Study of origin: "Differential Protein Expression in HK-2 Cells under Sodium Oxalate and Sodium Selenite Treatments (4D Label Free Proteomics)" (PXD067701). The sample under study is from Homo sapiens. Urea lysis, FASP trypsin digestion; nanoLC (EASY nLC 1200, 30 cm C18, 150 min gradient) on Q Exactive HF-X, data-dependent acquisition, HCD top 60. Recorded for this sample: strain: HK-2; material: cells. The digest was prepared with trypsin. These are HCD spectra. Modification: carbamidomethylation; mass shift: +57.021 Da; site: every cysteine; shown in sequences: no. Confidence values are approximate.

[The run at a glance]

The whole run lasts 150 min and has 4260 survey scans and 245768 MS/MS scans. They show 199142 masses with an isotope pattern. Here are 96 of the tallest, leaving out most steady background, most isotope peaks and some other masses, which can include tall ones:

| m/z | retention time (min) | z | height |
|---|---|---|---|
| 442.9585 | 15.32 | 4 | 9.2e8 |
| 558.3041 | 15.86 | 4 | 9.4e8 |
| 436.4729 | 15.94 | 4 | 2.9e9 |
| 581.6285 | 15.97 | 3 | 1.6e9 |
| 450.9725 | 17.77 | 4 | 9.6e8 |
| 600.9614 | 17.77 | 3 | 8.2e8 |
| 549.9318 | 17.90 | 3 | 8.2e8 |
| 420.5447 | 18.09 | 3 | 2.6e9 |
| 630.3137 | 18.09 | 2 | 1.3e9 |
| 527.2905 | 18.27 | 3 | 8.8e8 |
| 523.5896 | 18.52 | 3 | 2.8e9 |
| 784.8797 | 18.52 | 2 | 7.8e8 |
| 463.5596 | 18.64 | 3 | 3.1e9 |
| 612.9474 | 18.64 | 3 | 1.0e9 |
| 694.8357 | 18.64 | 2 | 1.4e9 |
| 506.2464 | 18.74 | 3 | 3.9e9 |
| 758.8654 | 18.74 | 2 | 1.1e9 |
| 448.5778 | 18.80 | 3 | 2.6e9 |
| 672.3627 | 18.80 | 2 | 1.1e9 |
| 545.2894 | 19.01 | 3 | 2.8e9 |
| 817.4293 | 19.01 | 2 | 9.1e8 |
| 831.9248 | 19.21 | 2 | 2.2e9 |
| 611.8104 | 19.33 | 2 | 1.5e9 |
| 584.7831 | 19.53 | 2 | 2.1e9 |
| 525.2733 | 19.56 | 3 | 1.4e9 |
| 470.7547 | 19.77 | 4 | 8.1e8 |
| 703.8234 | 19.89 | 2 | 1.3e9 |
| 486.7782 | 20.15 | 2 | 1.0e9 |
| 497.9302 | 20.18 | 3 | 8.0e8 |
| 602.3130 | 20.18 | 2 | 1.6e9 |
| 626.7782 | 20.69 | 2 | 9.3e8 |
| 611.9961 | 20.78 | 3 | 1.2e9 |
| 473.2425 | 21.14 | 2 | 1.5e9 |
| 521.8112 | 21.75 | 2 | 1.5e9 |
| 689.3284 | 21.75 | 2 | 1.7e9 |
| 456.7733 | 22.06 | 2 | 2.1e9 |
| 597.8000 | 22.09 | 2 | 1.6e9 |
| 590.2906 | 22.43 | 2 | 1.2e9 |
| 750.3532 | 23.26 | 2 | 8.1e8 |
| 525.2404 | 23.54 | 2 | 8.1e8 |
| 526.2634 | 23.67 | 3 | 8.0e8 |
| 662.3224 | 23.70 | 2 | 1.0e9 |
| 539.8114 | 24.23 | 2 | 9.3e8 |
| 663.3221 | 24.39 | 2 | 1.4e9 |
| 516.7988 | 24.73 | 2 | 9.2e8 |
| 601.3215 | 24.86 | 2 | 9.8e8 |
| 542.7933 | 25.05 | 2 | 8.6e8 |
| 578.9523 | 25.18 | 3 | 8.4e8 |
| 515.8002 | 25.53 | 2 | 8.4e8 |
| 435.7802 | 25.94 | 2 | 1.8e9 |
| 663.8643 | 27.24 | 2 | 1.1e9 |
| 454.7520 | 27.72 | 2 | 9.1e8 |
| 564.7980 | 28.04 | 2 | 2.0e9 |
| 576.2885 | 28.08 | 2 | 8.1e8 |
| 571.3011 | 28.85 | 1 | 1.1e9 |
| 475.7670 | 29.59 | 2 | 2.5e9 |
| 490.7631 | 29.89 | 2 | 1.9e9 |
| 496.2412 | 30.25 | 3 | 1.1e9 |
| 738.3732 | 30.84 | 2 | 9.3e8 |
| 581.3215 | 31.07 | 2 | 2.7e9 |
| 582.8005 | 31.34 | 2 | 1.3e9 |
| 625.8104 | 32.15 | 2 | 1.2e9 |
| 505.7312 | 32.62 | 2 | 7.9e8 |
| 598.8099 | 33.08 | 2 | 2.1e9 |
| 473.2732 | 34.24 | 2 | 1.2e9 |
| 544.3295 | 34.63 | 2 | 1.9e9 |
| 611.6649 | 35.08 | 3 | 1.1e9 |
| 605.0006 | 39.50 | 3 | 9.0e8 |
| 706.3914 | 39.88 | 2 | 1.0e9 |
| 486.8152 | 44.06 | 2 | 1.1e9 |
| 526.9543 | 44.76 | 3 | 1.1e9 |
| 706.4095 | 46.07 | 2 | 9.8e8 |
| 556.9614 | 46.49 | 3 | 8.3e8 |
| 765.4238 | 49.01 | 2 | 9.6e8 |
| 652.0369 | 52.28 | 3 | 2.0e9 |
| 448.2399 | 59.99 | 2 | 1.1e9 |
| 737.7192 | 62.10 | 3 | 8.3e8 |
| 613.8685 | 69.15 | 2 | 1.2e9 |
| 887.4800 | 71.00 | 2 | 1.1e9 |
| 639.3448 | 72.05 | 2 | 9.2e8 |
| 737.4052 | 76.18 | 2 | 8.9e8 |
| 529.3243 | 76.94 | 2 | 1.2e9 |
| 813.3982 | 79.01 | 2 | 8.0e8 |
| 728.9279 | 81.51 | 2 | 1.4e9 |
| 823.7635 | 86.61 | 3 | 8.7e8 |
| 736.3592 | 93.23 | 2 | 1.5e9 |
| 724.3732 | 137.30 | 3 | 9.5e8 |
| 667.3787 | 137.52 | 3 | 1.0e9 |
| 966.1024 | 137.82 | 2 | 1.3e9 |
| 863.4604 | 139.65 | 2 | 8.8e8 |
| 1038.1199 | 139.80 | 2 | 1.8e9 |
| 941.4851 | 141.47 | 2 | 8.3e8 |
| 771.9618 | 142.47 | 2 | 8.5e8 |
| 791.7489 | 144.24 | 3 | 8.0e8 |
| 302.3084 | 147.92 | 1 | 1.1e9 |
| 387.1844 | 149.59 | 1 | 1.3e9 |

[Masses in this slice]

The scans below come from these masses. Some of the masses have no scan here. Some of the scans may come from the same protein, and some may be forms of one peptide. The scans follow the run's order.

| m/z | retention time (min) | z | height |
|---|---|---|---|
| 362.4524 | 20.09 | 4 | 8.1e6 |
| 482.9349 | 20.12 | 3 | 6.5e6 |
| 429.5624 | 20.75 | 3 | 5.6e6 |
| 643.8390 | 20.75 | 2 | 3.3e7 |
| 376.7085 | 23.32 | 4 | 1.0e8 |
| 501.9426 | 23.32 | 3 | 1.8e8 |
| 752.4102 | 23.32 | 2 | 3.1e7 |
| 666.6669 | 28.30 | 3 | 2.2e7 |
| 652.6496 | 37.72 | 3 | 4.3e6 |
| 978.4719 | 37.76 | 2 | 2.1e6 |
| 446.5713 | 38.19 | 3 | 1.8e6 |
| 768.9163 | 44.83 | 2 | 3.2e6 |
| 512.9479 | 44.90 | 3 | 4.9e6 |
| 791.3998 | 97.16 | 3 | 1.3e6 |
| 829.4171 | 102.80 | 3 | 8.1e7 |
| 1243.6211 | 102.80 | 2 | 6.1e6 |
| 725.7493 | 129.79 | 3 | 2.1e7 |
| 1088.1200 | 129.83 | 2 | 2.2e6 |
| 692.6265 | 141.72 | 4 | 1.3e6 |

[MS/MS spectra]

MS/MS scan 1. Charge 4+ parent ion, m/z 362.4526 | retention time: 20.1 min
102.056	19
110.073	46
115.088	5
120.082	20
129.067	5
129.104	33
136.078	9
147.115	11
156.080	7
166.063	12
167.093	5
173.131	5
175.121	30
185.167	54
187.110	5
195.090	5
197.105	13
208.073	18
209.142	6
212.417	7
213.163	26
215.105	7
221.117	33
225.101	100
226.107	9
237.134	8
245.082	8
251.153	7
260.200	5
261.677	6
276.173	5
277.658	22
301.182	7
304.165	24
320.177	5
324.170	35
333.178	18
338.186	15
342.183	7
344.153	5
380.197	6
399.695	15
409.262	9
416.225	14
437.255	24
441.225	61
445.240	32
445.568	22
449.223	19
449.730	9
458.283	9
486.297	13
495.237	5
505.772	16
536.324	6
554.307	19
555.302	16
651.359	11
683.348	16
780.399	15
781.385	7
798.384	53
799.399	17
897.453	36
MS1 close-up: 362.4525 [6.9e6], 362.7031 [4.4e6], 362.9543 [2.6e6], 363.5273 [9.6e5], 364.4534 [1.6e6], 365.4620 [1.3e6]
Peptide call: ISHVIVDEIHER
Confidence in the match: firm, 99%
Protein: ATP-dependent RNA helicase A (DHX9, Q08211)
Matched peaks:
- 102.056: Imm-E
- 110.073: Imm-H
- 173.131: a(2)
- 175.121: y(1)
- 185.167: internal VI-CO
- 187.110: internal VD-CO
- 197.105: internal SH-CO
- 213.163: internal VI
- 215.105: internal VD
- 221.117: y(3)++
- 225.101: internal SH
- 245.082: internal DE
- 251.153: internal IH
- 277.658: y(4)++
- 304.165: y(2)
- 320.177: b(3)-H2O
- 324.170: internal SHV
- 333.178: y(5)-H2O++
- 338.186: b(3)
- 342.183: y(5)++
- 380.197: internal EIH
- 399.695: y(6)++
- 409.262: a(4)
- 416.225: y(10)+++
- 437.255: b(4)
- 441.225: y(3)
- 445.240: y(11)+++
- 449.223: y(7)++
- 505.772: y(8)++
- 554.307: y(4)
- 555.302: y(9)++
- 683.348: y(5)
- 798.384: y(6)
- 897.453: y(7)

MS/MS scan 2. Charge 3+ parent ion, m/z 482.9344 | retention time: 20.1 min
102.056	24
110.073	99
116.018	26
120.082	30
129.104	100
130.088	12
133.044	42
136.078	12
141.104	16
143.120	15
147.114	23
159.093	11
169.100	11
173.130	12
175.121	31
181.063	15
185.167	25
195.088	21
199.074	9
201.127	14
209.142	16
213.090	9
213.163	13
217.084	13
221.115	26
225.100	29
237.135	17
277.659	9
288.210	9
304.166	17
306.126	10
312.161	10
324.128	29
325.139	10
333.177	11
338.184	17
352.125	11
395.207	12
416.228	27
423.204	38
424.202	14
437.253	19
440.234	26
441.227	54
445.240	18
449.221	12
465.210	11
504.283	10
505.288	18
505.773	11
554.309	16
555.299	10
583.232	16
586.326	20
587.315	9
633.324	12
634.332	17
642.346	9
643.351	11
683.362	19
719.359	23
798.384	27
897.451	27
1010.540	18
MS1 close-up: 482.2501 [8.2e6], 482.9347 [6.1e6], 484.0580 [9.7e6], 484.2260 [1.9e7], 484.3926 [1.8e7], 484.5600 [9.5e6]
The same neutral mass as scan 1, at another charge and at about the same time. The peaks in common include that scan's y(5), y(6), y(7), y(7)++, y(8)++, y(9)++, y(10)+++ and y(11)+++.
Peptide call: ISHVIVDEIHER
Confidence in the match: firm, 99%
Protein: ATP-dependent RNA helicase A (DHX9, Q08211)
Matched peaks:
- 102.056: Imm-E
- 110.073: Imm-H
- 173.130: a(2)
- 175.121: y(1)
- 201.127: b(2)
- 221.115: y(3)++
- 277.659: y(4)++
- 304.166: y(2)
- 333.177: y(5)-H2O++
- 338.184: b(3)
- 416.228: y(10)+++
- 423.204: y(3)-H2O
- 424.202: y(3)-NH3
- 437.253: b(4)
- 441.227: y(3)
- 445.240: y(11)+++
- 449.221: y(7)++
- 505.773: y(8)++
- 554.309: y(4)
- 555.299: y(9)++
- 683.362: y(5)
- 798.384: y(6)
- 897.451: y(7)
- 1010.540: y(8)

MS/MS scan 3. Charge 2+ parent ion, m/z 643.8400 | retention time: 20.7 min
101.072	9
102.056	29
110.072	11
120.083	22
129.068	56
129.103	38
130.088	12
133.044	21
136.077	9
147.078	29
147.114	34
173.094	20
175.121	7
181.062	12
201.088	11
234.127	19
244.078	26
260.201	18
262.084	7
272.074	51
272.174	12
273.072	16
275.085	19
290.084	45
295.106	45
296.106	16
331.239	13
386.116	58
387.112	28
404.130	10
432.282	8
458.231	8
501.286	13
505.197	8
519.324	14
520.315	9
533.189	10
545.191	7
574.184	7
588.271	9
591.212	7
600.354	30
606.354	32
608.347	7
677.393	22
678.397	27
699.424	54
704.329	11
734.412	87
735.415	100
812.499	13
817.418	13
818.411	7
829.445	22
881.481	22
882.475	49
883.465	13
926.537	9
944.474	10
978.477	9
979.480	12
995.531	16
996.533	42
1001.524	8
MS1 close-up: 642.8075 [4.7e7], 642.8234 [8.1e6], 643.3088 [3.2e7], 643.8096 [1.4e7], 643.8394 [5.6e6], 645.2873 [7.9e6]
Peptide call: AECNIVVTQPR
Confidence in the match: good, 90%
Protein: ATP-dependent RNA helicase A (DHX9, Q08211)
Matched peaks:
- 101.072: Imm-Q
- 102.056: Imm-E
- 133.044: Imm-C(cam)
- 173.094: a(2)
- 175.121: y(1)
- 201.088: b(2)
- 272.174: y(2)
- 501.286: y(4)
- 600.354: y(5)
- 699.424: y(6)
- 812.499: y(7)
- 926.537: y(8)

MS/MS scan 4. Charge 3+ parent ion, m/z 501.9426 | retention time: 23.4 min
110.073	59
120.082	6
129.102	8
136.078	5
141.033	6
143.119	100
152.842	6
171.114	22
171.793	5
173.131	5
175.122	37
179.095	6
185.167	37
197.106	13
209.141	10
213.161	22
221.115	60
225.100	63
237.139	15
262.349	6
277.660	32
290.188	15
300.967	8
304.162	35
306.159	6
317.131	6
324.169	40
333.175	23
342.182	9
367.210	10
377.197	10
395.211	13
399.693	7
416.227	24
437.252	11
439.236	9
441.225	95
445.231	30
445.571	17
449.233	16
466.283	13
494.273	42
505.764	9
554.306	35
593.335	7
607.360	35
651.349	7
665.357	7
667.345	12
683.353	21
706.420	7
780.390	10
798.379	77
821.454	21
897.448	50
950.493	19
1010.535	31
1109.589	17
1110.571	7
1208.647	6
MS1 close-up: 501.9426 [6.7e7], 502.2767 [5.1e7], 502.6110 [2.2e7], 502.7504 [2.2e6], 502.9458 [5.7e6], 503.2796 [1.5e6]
Relative to scan 2, this peptide measures about 57.02 Da heavier. The peaks in common include scan 2's y(4), y(4)++, y(5), y(6), y(7), y(8), y(8)++ and y(10)+++. Shifted by that mass: that scan's b(3) to 395.211 (b(4) here), b(4) to 494.273 (b(5) here).
Peptide call: GISHVIVDEIHER
Confidence in the match: firm, 99%
Protein: ATP-dependent RNA helicase A (DHX9, Q08211)
Matched peaks:
- 110.073: Imm-H
- 143.119: a(2)
- 171.114: b(2)
- 175.122: y(1)
- 185.167: internal VI-CO
- 197.106: internal SH-CO
- 213.161: internal VI
- 221.115: y(3)++
- 225.100: internal SH
- 277.660: y(4)++
- 304.162: y(2)
- 306.159: internal SHV-H2O
- 324.169: internal SHV
- 333.175: y(5)-H2O++
- 342.182: y(5)++
- 367.210: a(4)
- 377.197: b(4)-H2O
- 395.211: b(4)
- 399.693: y(6)++
- 416.227: y(10)+++
- 437.252: internal ISHV
- 441.225: y(3)
- 449.233: y(7)++
- 466.283: a(5)
- 494.273: b(5)
- 505.764: y(8)++
- 554.306: y(4)
- 607.360: b(6)
- 665.357: b(12)++
- 667.345: y(11)++
- 683.353: y(5)
- 706.420: b(7)
- 798.379: y(6)
- 821.454: b(8)
- 897.448: y(7)
- 950.493: b(9)
- 1010.535: y(8)
- 1109.589: y(9)

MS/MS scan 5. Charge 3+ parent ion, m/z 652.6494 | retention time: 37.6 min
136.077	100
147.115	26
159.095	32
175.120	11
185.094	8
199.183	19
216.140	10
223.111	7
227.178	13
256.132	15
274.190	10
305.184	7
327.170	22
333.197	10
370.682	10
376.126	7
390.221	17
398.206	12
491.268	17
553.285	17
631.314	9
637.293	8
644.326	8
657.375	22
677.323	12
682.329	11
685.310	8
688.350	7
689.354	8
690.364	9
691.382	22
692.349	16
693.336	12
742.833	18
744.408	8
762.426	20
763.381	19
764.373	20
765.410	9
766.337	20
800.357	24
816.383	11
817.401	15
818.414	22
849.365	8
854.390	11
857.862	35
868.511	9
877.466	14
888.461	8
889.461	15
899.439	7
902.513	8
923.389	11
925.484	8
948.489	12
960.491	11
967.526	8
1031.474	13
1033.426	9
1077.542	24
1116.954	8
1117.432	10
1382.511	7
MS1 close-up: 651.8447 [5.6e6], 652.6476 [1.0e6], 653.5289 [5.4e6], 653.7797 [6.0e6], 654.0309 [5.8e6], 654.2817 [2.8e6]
Peptide call: FTAHNNMTNYATVWASK
Confidence in the match: firm, 99%
Protein: ATP-dependent RNA helicase A (DHX9, Q08211)
Matched peaks:
- 136.077: Imm-Y
- 147.115: y(1)
- 159.095: Imm-W
- 305.184: y(3)
- 491.268: y(4)
- 685.310: b(6)
- 691.382: y(6)
- 693.336: y(12)++
- 744.408: y(7)-H2O
- 762.426: y(7)
- 925.484: y(8)

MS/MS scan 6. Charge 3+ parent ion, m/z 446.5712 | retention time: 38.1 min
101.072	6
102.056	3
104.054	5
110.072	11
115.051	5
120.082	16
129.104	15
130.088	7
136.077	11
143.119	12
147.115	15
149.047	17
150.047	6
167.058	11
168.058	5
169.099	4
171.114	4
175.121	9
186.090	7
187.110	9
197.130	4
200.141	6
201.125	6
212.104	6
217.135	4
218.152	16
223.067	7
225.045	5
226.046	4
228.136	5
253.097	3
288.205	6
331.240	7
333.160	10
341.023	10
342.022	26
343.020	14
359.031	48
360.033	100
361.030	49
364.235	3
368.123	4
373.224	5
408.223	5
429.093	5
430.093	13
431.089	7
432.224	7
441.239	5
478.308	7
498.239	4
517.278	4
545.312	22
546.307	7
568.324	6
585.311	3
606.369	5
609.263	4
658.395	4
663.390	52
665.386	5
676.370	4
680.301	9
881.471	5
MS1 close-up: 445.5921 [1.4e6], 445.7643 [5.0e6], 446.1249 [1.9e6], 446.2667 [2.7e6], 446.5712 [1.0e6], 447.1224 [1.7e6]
Peptide call: DHDLQAILQER
Confidence in the match: good, 85%
Protein: ATP-dependent RNA helicase A (DHX9, Q08211)
Matched peaks:
- 101.072: Imm-Q
- 102.056: Imm-E
- 110.072: Imm-H
- 175.121: y(1)
- 253.097: b(2)
- 368.123: b(3)
- 432.224: y(3)
- 545.312: y(4)
- 609.263: b(5)
- 658.395: y(5)
- 680.301: b(6)

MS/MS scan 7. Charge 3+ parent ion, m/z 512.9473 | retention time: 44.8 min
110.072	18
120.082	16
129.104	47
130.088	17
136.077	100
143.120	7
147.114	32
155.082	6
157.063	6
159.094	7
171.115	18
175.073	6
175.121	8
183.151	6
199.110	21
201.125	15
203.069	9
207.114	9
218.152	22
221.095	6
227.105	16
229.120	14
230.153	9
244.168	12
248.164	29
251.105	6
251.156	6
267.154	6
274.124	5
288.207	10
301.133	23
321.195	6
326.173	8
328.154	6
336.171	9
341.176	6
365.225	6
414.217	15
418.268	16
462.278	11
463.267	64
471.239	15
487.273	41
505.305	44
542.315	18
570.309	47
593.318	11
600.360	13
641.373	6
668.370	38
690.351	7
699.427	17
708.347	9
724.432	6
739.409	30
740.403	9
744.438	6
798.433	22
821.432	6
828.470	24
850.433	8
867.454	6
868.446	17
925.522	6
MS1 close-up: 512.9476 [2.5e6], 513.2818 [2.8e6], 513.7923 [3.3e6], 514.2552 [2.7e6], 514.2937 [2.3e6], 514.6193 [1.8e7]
Peptide call: YHLGVVEAYSGLTK
Confidence in the match: firm, 99%
Protein: ATP-dependent RNA helicase A (DHX9, Q08211)
Matched peaks:
- 110.072: Imm-H
- 129.104: y(1)-H2O
- 130.088: y(1)-NH3
- 136.077: Imm-Y
- 143.120: internal LG-CO
- 147.114: y(1)
- 171.115: internal LG
- 201.125: y(4)-NH3++
- 229.120: internal VE
- 230.153: y(2)-H2O
- 248.164: y(2)
- 251.105: internal YS
- 301.133: b(2)
- 326.173: y(6)-NH3++
- 414.217: b(3)
- 418.268: y(4)
- 471.239: b(4)
- 505.305: y(5)
- 542.315: a(5)
- 570.309: b(5)
- 668.370: y(6)
- 739.409: y(7)
- 798.433: b(7)
- 850.433: y(8)-H2O
- 868.446: y(8)

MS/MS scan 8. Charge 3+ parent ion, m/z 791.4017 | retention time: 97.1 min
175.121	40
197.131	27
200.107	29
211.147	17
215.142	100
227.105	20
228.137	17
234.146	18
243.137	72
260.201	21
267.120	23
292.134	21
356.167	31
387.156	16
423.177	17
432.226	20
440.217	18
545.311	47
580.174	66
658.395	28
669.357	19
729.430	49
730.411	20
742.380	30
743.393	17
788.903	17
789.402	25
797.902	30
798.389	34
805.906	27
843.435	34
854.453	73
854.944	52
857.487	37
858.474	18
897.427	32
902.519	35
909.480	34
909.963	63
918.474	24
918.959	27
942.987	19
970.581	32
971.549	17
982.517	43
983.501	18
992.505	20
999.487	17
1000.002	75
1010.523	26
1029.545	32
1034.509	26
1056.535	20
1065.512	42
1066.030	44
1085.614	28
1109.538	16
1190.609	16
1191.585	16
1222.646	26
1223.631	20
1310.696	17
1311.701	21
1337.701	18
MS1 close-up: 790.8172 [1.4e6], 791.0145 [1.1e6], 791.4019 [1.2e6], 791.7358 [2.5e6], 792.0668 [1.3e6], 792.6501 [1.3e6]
Relative to scan 6, the neutral mass is about 1034.49 Da heavier. Recurring here: scan 6's y(1), y(3), y(4) and y(5).
Peptide call: ELMYQLEQDHDLQAILQER
Confidence in the match: firm, 99%
Protein: ATP-dependent RNA helicase A (DHX9, Q08211)
Matched peaks:
- 175.121: y(1)
- 200.107: internal QA
- 215.142: a(2)
- 243.137: b(2)
- 292.134: internal YQ
- 356.167: b(3)-H2O
- 423.177: internal MYQ
- 432.226: y(3)
- 545.311: y(4)
- 658.395: y(5)
- 669.357: y(11)++
- 729.430: y(6)
- 788.903: y(13)-H2O++
- 789.402: y(13)-NH3++
- 797.902: y(13)++
- 854.453: y(14)++
- 857.487: y(7)
- 909.480: y(15)-H2O++
- 909.963: y(15)-NH3++
- 918.474: y(15)++
- 970.581: y(8)
- 1000.002: y(16)++
- 1056.535: y(17)-H2O++
- 1065.512: y(17)++
- 1085.614: y(9)
- 1222.646: y(10)
- 1337.701: y(11)

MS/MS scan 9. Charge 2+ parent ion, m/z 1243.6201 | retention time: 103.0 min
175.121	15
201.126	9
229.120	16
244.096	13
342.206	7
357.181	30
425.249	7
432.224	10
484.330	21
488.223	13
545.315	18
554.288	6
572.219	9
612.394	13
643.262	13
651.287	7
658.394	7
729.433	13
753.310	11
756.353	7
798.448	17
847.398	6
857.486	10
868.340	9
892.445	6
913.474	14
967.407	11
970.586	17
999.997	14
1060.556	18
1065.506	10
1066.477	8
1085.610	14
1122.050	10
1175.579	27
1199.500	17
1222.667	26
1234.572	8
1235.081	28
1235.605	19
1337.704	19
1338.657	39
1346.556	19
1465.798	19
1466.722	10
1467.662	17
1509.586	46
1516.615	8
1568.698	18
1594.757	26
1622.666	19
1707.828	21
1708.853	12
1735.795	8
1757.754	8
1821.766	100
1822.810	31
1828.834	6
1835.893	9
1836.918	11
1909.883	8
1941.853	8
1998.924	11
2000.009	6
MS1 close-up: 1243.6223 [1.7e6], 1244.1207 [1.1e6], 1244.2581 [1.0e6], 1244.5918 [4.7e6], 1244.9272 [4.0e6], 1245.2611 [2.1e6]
Compared with scan 8, the neutral mass is about 114.04 Da heavier. The peaks in common include scan 8's y(6), y(7), y(8), y(9), y(10), y(11), y(16)++ and y(17)++. Moved by the same mass: that scan's b(2) to 357.181 (b(3) here).
Peptide call: NELMYQLEQDHDLQAILQER
Confidence in the match: firm, 99%
Protein: ATP-dependent RNA helicase A (DHX9, Q08211)
Matched peaks:
- 175.121: y(1)
- 244.096: b(2)
- 357.181: b(3)
- 432.224: y(3)
- 488.223: b(4)
- 545.315: y(4)
- 651.287: b(5)
- 658.394: y(5)
- 729.433: y(6)
- 857.486: y(7)
- 892.445: b(7)
- 970.586: y(8)
- 999.997: y(16)++
- 1065.506: y(17)++
- 1085.610: y(9)
- 1122.050: y(18)++
- 1222.667: y(10)
- 1235.081: parent-NH3++
- 1337.704: y(11)
- 1516.615: b(12)
- 1594.757: y(13)
- 1757.754: b(14)
- 1828.834: b(15)
- 1835.893: y(15)

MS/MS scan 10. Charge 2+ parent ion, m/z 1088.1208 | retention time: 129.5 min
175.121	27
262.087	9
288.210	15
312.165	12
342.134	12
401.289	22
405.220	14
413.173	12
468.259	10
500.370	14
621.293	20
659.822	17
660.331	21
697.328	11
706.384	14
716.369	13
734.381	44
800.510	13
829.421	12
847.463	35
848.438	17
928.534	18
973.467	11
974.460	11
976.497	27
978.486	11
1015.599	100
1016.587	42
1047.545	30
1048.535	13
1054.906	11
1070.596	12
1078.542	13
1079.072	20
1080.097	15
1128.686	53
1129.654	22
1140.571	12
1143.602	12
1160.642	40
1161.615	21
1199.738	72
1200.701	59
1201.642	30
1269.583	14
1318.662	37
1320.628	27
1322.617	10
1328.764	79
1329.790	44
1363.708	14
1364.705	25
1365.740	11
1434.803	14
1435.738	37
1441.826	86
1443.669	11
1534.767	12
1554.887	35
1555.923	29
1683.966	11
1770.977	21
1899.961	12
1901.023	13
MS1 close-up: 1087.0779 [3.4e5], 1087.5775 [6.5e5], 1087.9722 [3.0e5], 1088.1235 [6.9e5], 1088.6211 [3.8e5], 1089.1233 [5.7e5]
Peptide call: KFESEILEAISQNSVVIIR
Confidence in the match: firm, 99%
Protein: ATP-dependent RNA helicase A (DHX9, Q08211)
Matched peaks:
- 175.121: y(1)
- 288.210: y(2)
- 401.289: y(3)
- 405.220: b(3)
- 500.370: y(4)
- 621.293: b(5)
- 706.384: a(6)
- 716.369: b(6)-H2O
- 734.381: b(6)
- 800.510: y(7)
- 829.421: b(15)-H2O++
- 847.463: b(7)
- 976.497: b(8)
- 1015.599: y(9)
- 1047.545: b(9)
- 1128.686: y(10)
- 1143.602: b(10)-NH3
- 1160.642: b(10)
- 1199.738: y(11)
- 1328.764: y(12)
- 1441.826: y(13)
- 1683.966: y(15)
- 1770.977: y(16)

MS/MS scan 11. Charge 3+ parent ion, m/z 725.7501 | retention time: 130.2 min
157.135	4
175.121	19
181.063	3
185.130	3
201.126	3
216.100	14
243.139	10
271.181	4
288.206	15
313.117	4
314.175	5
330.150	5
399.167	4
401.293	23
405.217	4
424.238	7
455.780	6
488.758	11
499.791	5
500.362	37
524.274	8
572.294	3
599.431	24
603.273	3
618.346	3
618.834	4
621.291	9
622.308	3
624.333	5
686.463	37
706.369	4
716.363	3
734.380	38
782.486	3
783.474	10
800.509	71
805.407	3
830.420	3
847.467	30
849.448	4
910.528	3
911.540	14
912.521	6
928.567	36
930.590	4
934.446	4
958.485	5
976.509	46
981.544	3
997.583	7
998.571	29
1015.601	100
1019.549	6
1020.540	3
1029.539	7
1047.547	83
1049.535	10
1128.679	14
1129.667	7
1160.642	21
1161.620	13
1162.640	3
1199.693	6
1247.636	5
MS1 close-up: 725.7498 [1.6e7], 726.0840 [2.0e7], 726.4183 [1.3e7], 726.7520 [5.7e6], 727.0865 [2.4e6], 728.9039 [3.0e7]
Same neutral mass as scan 10, at another charge. Shared peaks include scan 10's b(10), y(1), y(2), y(3), y(4), y(7), y(9) and y(10).
Peptide call: KFESEILEAISQNSVVIIR
Confidence in the match: firm, 99%
Protein: ATP-dependent RNA helicase A (DHX9, Q08211)
Matched peaks:
- 157.135: internal AI-CO
- 175.121: y(1)
- 185.130: internal AI
- 201.126: internal IS
- 216.100: internal SQ
- 243.139: internal EI
- 271.181: y(2)-NH3
- 288.206: y(2)
- 314.175: internal LEA
- 401.293: y(3)
- 405.217: b(3)
- 424.238: b(7)++
- 455.780: y(8)-H2O++
- 488.758: b(8)++
- 499.791: y(9)-NH3++
- 500.362: y(4)
- 524.274: b(9)++
- 599.431: y(5)
- 621.291: b(5)
- 624.333: b(11)++
- 686.463: y(6)
- 716.363: b(6)-H2O
- 734.380: b(6)
- 782.486: y(7)-H2O
- 783.474: y(7)-NH3
- 800.509: y(7)
- 847.467: b(7)
- 911.540: y(8)-NH3
- 928.567: y(8)
- 976.509: b(8)
- 997.583: y(9)-H2O
- 998.571: y(9)-NH3
- 1015.601: y(9)
- 1019.549: a(9)
- 1029.539: b(9)-H2O
- 1047.547: b(9)
- 1128.679: y(10)
- 1160.642: b(10)

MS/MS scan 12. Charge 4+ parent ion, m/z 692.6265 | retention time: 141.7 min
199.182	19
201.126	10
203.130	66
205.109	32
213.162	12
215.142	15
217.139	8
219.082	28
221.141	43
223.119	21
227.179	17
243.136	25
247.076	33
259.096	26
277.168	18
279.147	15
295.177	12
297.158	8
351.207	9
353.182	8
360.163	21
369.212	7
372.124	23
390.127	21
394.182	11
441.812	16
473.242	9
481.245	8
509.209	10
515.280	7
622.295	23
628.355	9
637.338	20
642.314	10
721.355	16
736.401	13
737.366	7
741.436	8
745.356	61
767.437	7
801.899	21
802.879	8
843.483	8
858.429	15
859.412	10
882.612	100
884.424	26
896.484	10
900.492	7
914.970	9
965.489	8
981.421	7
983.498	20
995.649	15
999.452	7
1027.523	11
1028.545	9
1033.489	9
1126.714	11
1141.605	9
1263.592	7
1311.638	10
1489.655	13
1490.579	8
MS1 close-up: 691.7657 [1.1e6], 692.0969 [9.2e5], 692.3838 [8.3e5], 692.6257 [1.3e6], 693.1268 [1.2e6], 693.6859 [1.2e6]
Peptide call: VILSTNIAETSITINDVVYVIDSCK
Confidence in the match: good, 90%
Protein: ATP-dependent RNA helicase A (DHX9, Q08211)
Matched peaks:
- 213.162: b(2)
- 394.182: y(3)
- 509.209: y(4)
- 622.295: y(5)
- 721.355: y(6)
- 884.424: y(7)
- 965.489: y(8)-H2O
- 983.498: y(8)
- 1311.638: y(11)

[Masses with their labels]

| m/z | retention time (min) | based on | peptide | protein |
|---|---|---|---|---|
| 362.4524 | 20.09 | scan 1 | ISHVIVDEIHER | DHX9 |
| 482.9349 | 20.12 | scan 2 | ISHVIVDEIHER | DHX9 |
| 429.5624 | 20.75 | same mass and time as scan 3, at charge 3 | AECNIVVTQPR | DHX9 |
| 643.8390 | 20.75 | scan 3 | AECNIVVTQPR | DHX9 |
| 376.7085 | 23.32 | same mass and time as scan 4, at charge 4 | GISHVIVDEIHER | DHX9 |
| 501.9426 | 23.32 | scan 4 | GISHVIVDEIHER | DHX9 |
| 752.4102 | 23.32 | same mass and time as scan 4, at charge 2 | GISHVIVDEIHER | DHX9 |
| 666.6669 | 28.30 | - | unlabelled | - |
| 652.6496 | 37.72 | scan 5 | FTAHNNMTNYATVWASK | DHX9 |
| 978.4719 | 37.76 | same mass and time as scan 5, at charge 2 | FTAHNNMTNYATVWASK | DHX9 |
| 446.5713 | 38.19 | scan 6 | DHDLQAILQER | DHX9 |
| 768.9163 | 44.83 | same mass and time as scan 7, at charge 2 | YHLGVVEAYSGLTK | DHX9 |
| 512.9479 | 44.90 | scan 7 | YHLGVVEAYSGLTK | DHX9 |
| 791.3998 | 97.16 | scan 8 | ELMYQLEQDHDLQAILQER | DHX9 |
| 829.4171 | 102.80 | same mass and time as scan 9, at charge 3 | NELMYQLEQDHDLQAILQER | DHX9 |
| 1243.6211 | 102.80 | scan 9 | NELMYQLEQDHDLQAILQER | DHX9 |
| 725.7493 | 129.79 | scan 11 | KFESEILEAISQNSVVIIR | DHX9 |
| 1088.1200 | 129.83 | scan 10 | KFESEILEAISQNSVVIIR | DHX9 |
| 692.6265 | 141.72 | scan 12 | VILSTNIAETSITINDVVYVIDSCK | DHX9 |

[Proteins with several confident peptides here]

- Scans 1, 2, 3, 4, 5, 6, 7, 8, 9, 10, 11 and 12: 10 peptides of ATP-dependent RNA helicase A (DHX9, Q08211). These scans cover residues 251-264, 366-385, 392-410, 436-446, 504-516, 709-733 and 739-755 of its 1270 residues.